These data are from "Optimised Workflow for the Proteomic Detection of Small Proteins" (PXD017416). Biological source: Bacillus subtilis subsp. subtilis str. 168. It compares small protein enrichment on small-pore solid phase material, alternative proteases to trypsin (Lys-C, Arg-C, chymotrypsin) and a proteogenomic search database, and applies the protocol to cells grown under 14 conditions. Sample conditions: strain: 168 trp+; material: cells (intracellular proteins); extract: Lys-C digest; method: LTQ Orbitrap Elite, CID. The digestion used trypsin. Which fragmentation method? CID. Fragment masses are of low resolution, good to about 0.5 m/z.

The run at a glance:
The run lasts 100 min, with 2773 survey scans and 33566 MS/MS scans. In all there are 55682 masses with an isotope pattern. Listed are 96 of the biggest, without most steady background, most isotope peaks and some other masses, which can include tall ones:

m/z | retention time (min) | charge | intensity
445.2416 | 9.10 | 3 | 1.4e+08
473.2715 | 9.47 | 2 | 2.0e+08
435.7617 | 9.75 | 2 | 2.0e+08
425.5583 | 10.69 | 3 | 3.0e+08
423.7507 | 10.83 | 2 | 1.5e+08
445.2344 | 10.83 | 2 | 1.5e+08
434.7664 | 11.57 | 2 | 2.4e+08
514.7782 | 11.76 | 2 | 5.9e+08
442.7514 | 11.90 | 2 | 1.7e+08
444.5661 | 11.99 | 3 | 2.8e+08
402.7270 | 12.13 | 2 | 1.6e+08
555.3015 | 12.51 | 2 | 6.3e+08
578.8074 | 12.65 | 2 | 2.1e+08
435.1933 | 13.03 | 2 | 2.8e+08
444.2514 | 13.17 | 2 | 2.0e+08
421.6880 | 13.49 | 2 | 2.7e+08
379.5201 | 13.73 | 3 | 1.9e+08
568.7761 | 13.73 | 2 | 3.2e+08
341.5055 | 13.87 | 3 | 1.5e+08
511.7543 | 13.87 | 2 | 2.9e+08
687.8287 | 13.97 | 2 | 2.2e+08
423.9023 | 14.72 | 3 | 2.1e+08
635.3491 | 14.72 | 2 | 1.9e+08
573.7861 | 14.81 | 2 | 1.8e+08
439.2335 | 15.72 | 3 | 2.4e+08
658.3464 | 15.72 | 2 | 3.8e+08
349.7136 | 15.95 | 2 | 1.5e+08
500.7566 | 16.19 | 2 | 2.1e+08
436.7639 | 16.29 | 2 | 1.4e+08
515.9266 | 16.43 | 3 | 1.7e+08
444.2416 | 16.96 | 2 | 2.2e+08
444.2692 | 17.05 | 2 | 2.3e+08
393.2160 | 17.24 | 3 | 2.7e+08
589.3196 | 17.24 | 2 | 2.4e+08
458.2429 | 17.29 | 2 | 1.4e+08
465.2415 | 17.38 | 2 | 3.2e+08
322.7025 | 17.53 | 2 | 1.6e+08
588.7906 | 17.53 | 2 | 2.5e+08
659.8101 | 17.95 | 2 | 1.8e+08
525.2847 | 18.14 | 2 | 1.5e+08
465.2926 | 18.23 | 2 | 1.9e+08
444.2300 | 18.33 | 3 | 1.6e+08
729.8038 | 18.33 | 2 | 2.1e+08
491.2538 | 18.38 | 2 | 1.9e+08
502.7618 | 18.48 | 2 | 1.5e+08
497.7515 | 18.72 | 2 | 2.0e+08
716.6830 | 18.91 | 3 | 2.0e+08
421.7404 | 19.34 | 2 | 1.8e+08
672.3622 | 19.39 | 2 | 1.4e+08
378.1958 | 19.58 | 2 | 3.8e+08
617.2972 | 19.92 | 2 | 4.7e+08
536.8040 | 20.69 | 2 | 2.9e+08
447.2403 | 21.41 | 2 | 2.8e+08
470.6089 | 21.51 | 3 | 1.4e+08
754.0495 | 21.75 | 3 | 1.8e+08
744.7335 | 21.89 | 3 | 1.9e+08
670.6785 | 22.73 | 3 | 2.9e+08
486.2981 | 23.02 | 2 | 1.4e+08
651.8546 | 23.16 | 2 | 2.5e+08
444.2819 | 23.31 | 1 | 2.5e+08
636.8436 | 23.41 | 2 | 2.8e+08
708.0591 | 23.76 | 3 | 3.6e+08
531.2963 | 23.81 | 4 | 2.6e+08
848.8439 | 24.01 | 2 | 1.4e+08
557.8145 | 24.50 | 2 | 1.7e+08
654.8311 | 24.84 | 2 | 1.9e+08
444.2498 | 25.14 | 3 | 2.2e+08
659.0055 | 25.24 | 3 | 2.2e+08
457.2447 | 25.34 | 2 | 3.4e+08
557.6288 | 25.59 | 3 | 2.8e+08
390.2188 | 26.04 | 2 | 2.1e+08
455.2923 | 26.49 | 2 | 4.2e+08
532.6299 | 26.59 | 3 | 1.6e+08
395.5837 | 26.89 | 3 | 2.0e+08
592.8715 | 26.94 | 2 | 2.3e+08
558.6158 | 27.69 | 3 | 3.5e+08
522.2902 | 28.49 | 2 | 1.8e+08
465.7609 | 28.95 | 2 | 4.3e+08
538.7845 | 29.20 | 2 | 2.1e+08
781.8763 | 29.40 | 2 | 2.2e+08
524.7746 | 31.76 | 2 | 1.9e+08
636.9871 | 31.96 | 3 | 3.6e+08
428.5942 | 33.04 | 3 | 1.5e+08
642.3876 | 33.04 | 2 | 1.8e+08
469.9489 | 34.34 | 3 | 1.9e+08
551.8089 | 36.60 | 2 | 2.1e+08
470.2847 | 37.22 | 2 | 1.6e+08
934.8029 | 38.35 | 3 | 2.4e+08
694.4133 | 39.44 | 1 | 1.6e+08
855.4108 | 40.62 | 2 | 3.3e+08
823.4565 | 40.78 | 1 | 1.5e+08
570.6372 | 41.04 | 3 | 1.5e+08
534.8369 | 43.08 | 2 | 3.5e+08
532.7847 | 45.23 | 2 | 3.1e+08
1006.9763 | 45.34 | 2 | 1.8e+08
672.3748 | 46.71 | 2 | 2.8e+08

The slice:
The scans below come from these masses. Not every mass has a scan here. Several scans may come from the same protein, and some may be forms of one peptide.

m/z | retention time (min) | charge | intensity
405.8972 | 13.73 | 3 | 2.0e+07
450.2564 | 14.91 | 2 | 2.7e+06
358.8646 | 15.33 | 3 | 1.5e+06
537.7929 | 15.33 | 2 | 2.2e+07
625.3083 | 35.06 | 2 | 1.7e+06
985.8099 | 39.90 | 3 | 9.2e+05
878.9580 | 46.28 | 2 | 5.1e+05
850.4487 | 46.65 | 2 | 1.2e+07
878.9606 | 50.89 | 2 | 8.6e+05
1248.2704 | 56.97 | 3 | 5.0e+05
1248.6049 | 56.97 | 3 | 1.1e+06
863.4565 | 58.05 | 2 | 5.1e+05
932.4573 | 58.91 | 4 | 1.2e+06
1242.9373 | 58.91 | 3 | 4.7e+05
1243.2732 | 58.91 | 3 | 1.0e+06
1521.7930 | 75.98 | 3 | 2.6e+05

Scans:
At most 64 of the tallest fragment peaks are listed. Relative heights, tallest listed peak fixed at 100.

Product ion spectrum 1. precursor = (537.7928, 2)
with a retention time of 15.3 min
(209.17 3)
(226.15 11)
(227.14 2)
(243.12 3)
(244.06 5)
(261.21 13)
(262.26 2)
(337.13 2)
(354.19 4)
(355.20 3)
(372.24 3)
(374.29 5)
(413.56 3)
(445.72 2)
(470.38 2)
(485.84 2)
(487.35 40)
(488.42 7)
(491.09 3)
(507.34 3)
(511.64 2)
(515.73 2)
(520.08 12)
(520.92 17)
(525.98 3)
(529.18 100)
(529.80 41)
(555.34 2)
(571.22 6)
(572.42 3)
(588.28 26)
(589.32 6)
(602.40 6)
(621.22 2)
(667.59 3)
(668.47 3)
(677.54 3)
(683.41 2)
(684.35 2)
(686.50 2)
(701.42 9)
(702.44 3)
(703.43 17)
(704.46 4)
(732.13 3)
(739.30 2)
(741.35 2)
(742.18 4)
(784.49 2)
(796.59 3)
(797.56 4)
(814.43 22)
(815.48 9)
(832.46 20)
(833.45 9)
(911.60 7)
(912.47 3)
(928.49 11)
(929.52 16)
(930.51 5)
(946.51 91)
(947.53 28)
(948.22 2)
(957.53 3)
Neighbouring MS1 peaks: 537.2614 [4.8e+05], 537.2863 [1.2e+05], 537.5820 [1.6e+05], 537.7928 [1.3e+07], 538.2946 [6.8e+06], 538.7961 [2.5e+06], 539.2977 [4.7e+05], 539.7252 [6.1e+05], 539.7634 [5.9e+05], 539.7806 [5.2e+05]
Likeliest peptide: KNETDLLNK (high)
Fragment ions:
y2	261.21
y3	374.29
y4	487.35
y5	602.40
y6	703.43
y7	832.46
y8	946.51
b3	372.24
b5	588.28
b6	701.42
b7	814.43
b8	928.49
y8-17	929.52
b2-17	226.15
b3-18	354.19
b5-17	571.22
b7-18	796.59
precursor-18^2+	529.18
y4 M+1	488.42
b5-17 M+1	572.42
b5 M+1	589.32
b6 M+1	702.44
y6 M+1	704.46
y7 M+1	833.45
y8-17 M+1	930.51
y8 M+1	947.53

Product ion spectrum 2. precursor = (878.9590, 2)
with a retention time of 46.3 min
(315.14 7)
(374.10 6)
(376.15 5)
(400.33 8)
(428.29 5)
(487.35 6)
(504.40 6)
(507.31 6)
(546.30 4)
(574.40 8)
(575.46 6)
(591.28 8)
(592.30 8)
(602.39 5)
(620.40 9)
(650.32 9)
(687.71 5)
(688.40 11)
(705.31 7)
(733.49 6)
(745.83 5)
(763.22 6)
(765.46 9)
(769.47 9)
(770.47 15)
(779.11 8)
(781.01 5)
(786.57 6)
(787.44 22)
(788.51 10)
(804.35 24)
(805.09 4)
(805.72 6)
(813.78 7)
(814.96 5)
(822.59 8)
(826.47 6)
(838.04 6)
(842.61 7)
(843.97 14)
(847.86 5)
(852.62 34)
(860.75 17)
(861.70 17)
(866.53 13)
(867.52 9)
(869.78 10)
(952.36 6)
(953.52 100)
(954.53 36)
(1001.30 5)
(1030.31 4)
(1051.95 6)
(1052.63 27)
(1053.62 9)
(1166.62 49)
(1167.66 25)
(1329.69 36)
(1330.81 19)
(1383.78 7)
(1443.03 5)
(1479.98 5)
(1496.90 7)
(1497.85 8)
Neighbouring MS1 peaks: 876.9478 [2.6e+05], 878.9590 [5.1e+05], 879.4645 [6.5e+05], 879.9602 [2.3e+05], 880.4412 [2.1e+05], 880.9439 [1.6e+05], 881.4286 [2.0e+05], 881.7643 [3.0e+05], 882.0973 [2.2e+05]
Likeliest peptide: unassigned

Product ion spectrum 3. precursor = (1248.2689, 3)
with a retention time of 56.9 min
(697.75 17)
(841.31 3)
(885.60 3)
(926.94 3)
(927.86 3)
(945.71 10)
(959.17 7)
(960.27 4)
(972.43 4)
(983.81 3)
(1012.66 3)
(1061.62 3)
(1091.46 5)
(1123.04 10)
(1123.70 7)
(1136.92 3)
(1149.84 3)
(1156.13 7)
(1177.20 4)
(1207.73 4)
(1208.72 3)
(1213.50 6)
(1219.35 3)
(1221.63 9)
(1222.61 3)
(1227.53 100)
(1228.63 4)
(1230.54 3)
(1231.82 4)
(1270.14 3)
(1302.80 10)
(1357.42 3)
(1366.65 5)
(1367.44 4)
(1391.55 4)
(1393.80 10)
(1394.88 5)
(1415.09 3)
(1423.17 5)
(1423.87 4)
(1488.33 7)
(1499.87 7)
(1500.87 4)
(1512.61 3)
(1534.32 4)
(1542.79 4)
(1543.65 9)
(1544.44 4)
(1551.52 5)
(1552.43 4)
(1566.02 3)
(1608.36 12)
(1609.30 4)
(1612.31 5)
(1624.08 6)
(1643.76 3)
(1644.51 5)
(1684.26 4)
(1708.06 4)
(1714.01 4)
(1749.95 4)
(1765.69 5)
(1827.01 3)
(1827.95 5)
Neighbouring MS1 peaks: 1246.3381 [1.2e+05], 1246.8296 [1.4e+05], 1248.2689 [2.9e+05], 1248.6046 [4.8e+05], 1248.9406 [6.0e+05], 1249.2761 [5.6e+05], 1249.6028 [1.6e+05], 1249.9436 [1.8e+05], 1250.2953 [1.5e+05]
Likeliest peptide: TINEAIQELKDEDTLLFM(ox)NDGEFDEETARLVK (fairly high)
Fragment ions:
y8	945.71
y10	1207.73
y12	1393.80
y12^2+	697.75
y16^2+	959.17
y19^2+	1123.04
y26^2+	1551.52
y29^2+	1708.06
b9	1012.66
b13	1499.87
b15	1714.01
b16	1827.01
b10-17	1123.70
y12 M+1	1394.88
b13 M+1	1500.87

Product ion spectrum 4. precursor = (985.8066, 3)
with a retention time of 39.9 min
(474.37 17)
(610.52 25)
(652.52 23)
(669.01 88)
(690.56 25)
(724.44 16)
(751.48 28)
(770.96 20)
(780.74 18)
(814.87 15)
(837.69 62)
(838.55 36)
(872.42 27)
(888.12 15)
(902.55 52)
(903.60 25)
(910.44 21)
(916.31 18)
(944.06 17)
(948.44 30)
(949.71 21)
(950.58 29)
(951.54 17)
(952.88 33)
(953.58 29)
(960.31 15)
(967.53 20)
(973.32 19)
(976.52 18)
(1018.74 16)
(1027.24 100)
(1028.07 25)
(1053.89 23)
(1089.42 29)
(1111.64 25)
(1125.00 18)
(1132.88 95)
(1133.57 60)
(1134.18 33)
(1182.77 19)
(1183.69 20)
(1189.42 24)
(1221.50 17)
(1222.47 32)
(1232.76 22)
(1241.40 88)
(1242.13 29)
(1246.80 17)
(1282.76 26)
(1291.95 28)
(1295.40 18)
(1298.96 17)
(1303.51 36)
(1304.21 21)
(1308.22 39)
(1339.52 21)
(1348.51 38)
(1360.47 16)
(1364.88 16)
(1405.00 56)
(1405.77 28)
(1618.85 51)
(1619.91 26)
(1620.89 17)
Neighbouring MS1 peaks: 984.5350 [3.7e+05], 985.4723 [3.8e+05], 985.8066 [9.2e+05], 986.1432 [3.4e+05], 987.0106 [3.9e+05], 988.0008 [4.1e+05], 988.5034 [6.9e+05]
Likeliest peptide: LNIGNN(deam)N(deam)LSNYERDYRDPDTDTLLK (very low); alternatively LNIGNNN(deam)LSN(deam)YERDYRDPDTDTLLK (very low); alternatively LNIGNN(deam)NLSN(deam)YERDYRDPDTDTLLK (very low); alternatively LNIGN(deam)NN(deam)LSNYERDYRDPDTDTLLK (very low)
Localization is not certain.
Fragment ions (first sequence):
y4	474.37
y6	690.56
y8	902.55
y11^2+	669.01
y15^2+	950.58
y20^2+	1222.47
y22^2+	1308.22
y23^2+	1364.88
y23^3+	910.44
y24^3+	948.44
b17^2+	1027.24
b19^2+	1133.57
b21^2+	1241.40
b22^2+	1291.95
b24^2+	1405.00
b21-18^2+	1232.76
b12 or b23^2+	1348.51
y8 M+1	903.60

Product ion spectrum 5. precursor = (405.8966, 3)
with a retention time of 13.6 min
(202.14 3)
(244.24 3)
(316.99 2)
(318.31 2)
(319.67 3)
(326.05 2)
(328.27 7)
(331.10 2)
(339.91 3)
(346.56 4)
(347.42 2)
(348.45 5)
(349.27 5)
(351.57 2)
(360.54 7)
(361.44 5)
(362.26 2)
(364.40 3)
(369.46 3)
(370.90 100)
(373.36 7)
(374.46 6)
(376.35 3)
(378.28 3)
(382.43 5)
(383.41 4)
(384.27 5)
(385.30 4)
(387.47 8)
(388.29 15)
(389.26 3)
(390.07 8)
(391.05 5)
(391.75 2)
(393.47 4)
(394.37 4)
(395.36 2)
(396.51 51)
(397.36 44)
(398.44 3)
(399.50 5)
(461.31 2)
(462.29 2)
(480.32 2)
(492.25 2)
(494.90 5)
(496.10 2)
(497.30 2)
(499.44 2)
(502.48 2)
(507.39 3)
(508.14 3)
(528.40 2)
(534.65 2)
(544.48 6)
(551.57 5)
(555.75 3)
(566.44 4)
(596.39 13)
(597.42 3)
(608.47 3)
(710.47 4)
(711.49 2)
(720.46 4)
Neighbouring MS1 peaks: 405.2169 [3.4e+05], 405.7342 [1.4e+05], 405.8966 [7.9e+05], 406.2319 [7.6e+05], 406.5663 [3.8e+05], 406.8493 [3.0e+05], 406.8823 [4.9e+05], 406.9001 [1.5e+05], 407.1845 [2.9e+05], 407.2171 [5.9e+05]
Likeliest peptide: no peptide assigned

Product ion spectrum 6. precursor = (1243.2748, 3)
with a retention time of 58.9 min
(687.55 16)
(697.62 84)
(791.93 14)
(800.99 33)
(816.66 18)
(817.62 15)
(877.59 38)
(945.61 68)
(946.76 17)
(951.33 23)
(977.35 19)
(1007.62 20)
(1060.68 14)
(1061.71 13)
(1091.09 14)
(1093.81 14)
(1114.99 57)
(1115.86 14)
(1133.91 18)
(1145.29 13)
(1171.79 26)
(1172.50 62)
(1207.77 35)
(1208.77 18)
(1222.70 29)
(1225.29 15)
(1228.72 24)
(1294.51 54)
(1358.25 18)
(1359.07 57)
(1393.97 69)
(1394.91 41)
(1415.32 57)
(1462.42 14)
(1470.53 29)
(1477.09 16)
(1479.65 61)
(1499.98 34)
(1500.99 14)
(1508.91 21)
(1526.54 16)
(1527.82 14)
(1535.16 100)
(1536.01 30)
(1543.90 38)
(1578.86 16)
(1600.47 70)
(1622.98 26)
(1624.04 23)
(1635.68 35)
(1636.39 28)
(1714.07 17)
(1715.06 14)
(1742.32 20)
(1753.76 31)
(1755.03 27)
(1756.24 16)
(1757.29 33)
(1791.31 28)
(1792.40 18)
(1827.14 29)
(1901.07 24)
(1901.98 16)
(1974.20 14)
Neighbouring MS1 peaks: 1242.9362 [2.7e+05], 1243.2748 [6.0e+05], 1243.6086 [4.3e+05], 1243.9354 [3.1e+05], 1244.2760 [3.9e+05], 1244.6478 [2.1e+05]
Against scan 3, this peptide measures about 14.98 Da lighter. Recurring here: scan 3's b13, b15, b16, y8, y10, y12 and y12^2+. Moved by the same mass, divided by the ion's charge: scan 3's y26^2+ to 1543.90.
Likeliest peptide: TINEAIQELKDEDTLLFMN(deam)DGEFDEETARLVK (medium)
Fragment ions:
y6	687.55
y7	816.66
y8	945.61
y9	1060.68
y10	1207.77
y12	1393.97
y12^2+	697.62
y13	1508.91
y15	1755.03
y19^2+	1114.99
y22^2+	1294.51
y23^2+	1359.07
y24^2+	1415.32
y25^2+	1479.65
y26^2+	1543.90
y27^2+	1600.47
y28^2+	1635.68
y28^3+	1091.09
y30^2+	1757.29
b13	1499.98
b14^2+	800.99
b15	1714.07
b16	1827.14
b17	1974.20
b31^2+	1791.31
y8 M+1	946.76
y10 M+1	1208.77
y12 M+1	1394.91
b13 M+1	1500.99
b15 M+1	1715.06

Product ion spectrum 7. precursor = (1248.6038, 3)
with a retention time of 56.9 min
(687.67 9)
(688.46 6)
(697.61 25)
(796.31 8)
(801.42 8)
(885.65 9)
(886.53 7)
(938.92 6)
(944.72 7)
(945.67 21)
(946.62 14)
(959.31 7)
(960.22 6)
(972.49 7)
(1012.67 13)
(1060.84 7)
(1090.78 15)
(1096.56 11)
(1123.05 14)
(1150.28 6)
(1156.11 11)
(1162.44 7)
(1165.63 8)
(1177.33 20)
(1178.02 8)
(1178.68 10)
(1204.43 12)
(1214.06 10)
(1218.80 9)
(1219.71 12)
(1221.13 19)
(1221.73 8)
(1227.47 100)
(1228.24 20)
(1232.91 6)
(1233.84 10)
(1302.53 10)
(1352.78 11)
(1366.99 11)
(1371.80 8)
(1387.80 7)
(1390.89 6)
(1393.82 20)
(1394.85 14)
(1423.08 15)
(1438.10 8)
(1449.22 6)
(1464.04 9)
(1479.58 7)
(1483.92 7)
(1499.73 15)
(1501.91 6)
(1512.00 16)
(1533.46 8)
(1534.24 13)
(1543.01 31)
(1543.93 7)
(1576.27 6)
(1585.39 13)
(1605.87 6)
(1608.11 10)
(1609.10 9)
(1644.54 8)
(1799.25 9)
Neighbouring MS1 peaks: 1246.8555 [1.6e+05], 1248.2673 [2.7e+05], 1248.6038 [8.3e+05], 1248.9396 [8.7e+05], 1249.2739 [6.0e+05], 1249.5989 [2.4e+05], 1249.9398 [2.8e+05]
Against scan 3, this peptide measures about 1.00 Da heavier. Shared peaks include scan 3's b9, b13, y8, y12, y12^2+ and y19^2+.
Likeliest peptide: TINEAIQELKDEDTLLFM(ox)N(deam)DGEFDEETARLVK (low)
Fragment ions:
y6	687.67
y8	945.67
y9	1060.84
y12	1393.82
y12^2+	697.61
y19^2+	1123.05
y22^2+	1302.53
y23^2+	1366.99
y24^2+	1423.08
y28^3+	1096.56
y30^3+	1177.33
b9	1012.67
b13	1499.73
y14-18	1605.87
y26-18^2+	1543.01
y8 M+1	946.62
y12 M+1	1394.85

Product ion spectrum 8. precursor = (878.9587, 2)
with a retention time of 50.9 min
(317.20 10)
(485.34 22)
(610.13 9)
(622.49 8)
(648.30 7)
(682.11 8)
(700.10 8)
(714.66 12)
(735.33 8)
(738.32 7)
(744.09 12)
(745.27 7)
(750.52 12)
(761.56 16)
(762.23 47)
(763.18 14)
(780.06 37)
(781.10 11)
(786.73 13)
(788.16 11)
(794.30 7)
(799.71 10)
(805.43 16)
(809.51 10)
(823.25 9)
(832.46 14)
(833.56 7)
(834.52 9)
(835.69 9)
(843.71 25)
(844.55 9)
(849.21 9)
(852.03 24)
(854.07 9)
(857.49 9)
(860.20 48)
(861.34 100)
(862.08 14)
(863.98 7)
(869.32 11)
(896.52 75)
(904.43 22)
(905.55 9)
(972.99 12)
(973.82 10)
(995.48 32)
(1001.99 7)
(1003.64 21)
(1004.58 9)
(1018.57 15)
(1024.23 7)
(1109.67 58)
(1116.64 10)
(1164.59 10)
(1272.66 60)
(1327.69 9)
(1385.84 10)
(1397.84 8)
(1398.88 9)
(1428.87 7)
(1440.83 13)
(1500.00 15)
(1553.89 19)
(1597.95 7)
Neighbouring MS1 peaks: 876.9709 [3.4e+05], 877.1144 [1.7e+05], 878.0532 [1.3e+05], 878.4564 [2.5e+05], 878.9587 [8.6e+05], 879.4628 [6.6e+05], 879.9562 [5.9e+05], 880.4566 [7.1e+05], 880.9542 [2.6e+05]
Likeliest peptide: (cam)-LSNLYNVSTDYLLGK (medium)
Fragment ions:
y3	317.20
y7	809.51
y8	896.52
y9	995.48
y10	1109.67
y11	1272.66
y12	1385.84
y13	1500.00
y13^2+	750.52
y14^2+	794.30
b4	485.34
b5	648.30
b6	762.23
b7	861.34
b10	1164.59
b11	1327.69
b12	1440.83
b13	1553.89
b6 M+1	763.18

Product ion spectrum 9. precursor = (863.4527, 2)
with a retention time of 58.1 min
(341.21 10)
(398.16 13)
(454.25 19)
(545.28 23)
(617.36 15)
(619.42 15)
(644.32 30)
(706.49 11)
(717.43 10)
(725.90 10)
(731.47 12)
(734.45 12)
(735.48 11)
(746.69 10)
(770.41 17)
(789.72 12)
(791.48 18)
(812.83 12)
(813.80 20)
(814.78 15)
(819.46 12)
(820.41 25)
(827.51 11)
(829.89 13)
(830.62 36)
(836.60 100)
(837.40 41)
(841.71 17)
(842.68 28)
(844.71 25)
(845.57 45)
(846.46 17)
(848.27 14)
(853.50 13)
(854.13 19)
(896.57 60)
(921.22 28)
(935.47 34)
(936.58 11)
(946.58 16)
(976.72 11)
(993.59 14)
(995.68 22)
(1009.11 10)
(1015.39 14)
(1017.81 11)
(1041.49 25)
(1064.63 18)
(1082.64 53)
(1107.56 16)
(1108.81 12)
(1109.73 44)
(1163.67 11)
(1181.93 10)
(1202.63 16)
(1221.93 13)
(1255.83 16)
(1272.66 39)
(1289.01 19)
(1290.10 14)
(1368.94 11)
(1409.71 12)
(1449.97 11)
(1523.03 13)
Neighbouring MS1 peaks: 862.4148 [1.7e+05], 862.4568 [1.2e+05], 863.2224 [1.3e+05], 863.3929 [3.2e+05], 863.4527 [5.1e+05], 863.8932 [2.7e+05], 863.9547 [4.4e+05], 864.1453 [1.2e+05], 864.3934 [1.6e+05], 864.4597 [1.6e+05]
Likeliest peptide: (+26)-LSNLYNVSTDYLLGK (medium)
Fragment ions:
y8	896.57
y9	995.68
y10	1109.73
y11	1272.66
b3	341.21
b4	454.25
b5	617.36
b6	731.47
b7	830.62
b12	1409.71
b13	1523.03
y7-18	791.48

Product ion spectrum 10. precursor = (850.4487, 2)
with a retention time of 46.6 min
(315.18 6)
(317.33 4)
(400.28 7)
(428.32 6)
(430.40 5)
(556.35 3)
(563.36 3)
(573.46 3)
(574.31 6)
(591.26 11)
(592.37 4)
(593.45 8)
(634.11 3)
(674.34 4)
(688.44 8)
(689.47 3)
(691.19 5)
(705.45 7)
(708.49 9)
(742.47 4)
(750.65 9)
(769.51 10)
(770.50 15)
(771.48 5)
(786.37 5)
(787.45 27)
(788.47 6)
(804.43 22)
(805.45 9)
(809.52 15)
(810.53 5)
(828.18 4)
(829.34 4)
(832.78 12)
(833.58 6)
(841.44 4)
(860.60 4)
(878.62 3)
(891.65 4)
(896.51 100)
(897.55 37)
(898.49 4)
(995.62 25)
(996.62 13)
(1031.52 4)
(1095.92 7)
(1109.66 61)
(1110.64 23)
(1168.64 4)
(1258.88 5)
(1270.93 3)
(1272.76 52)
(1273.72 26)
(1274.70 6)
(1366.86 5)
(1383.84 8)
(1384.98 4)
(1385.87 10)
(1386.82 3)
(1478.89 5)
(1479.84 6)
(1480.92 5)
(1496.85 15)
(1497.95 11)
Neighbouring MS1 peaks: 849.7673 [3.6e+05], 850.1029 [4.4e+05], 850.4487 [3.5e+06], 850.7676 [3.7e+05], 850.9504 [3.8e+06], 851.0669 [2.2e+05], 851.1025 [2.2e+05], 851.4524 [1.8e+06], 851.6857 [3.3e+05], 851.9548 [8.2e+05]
Likeliest peptide: LSNLYNVSTDYLLGK (high)
Fragment ions:
y3	317.33
y4	430.40
y5	593.45
y6	708.49
y7	809.52
y8	896.51
y9	995.62
y10	1109.66
y11	1272.76
y12	1385.87
y13^2+	750.65
b3	315.18
b4	428.32
b5	591.26
b6	705.45
b7	804.43
b8	891.65
b12	1383.84
b13	1496.85
y8-18	878.62
b5-18	573.46
b5-17	574.31
b6-17	688.44
b7-17	787.45
b12-17	1366.86
b13-18	1478.89
b13-17	1479.84
a4	400.28
a5	563.36
b5 M+1	592.37
b6-17 M+1	689.47
b7-17 M+1	788.47
b7 M+1	805.45
y7 M+1	810.53
y8 M+1	897.55
y9 M+1	996.62
y10 M+1	1110.64
y11 M+1	1273.72
b12 M+1	1384.98
y12 M+1	1386.82
b13-17 M+1	1480.92
b13 M+1	1497.95

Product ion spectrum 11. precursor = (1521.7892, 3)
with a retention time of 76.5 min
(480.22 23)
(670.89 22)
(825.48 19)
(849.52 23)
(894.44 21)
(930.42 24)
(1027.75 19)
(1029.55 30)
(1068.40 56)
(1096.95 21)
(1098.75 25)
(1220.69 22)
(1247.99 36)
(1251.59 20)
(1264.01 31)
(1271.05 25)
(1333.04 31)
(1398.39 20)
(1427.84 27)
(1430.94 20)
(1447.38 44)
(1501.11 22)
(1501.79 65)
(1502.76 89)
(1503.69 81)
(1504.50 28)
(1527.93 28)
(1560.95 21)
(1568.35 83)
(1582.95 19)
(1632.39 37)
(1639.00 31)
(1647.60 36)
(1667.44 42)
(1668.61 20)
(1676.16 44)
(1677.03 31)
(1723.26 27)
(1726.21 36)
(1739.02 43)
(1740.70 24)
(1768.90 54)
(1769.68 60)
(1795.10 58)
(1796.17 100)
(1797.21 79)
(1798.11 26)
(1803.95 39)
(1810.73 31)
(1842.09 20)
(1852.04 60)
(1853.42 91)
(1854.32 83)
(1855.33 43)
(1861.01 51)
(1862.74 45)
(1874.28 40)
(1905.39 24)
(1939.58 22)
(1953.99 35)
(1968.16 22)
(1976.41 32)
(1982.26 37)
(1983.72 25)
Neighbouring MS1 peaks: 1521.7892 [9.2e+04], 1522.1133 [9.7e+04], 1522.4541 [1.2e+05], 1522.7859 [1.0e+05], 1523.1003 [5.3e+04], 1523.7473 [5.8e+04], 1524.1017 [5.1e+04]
Likeliest peptide: none found

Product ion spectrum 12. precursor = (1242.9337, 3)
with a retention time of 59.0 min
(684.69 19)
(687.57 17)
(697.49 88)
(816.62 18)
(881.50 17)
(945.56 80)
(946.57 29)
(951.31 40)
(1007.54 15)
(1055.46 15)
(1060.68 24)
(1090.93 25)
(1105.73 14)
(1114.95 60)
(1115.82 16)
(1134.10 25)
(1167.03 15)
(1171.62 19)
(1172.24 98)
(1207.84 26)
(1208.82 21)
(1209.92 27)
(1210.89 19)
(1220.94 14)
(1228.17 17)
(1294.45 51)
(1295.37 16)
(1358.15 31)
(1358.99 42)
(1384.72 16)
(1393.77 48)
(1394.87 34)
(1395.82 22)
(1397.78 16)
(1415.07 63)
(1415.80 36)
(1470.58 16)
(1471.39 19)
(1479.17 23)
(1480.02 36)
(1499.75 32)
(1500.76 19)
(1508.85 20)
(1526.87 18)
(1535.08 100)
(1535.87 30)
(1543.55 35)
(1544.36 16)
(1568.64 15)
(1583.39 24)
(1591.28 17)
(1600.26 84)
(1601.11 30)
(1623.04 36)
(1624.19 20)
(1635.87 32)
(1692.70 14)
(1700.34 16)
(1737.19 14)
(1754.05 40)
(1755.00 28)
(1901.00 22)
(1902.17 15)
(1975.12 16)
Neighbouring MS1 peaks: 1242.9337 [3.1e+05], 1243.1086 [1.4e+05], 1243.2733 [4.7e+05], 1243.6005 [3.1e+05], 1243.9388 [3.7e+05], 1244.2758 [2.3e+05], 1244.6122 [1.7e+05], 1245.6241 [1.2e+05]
Against scan 3, the neutral mass is about 16.01 Da lighter. Shared peaks include that scan's b13, y8, y10, y12 and y12^2+. Shifted by that mass, divided by the ion's charge: scan 3's y16^2+ to 951.31, y19^2+ to 1114.95, y26^2+ to 1543.55.
Likeliest peptide: TINEAIQELKDEDTLLFMNDGEFDEETARLVK (high)
Fragment ions:
y6	687.57
y7	816.62
y8	945.56
y9	1060.68
y10	1207.84
y12	1393.77
y12^2+	697.49
y13	1508.85
y14	1623.04
y15	1754.05
y16	1901.00
y16^2+	951.31
y17^2+	1007.54
y19^2+	1114.95
y20^2+	1172.24
y22^2+	1294.45
y23^2+	1358.15
y24^2+	1415.07
y25^2+	1479.17
y26^2+	1543.55
y27^2+	1600.26
y28^3+	1090.93
b12	1384.72
b13	1499.75
y19-18^2+	1105.73
y25-18^2+	1470.58
b8-18	881.50
y8 M+1	946.57
y10 M+1	1208.82
y12 M+1	1394.87
b13 M+1	1500.76
y14 M+1	1624.19
y15 M+1	1755.00
y16 M+1	1902.17

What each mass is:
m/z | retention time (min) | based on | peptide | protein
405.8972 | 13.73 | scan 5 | unassigned | -
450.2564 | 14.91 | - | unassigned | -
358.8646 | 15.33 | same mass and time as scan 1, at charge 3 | KNETDLLNK | immR
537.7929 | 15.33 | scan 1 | KNETDLLNK | immR
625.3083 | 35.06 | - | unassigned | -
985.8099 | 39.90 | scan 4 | LNIGNN(deam)N(deam)LSNYERDYRDPDTDTLLK (only a guess) | immR, if the peptide is right
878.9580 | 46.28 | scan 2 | unassigned | -
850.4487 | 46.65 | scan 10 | LSNLYNVSTDYLLGK | immR
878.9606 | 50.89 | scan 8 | (cam)-LSNLYNVSTDYLLGK (uncertain) | immR, if the peptide is right
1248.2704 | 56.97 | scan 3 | TINEAIQELKDEDTLLFM(ox)NDGEFDEETARLVK | immR
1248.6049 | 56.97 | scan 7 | TINEAIQELKDEDTLLFM(ox)N(deam)DGEFDEETARLVK (uncertain) | immR, if the peptide is right
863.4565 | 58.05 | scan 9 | (+26)-LSNLYNVSTDYLLGK (uncertain) | immR, if the peptide is right
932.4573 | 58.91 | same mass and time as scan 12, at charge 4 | TINEAIQELKDEDTLLFMNDGEFDEETARLVK | immR
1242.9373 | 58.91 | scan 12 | TINEAIQELKDEDTLLFMNDGEFDEETARLVK | immR
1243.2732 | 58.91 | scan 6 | TINEAIQELKDEDTLLFMN(deam)DGEFDEETARLVK (uncertain) | immR, if the peptide is right
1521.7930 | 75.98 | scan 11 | unassigned | -

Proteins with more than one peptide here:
- Scans 1, 3, 10 and 12: 3 peptides of HTH-type transcriptional regulator ImmR (immR, P96631). These scans cover residues 50-64 and 70-110 of its 127 residues. Scans 4, 6, 7, 8 and 9 may belong here too.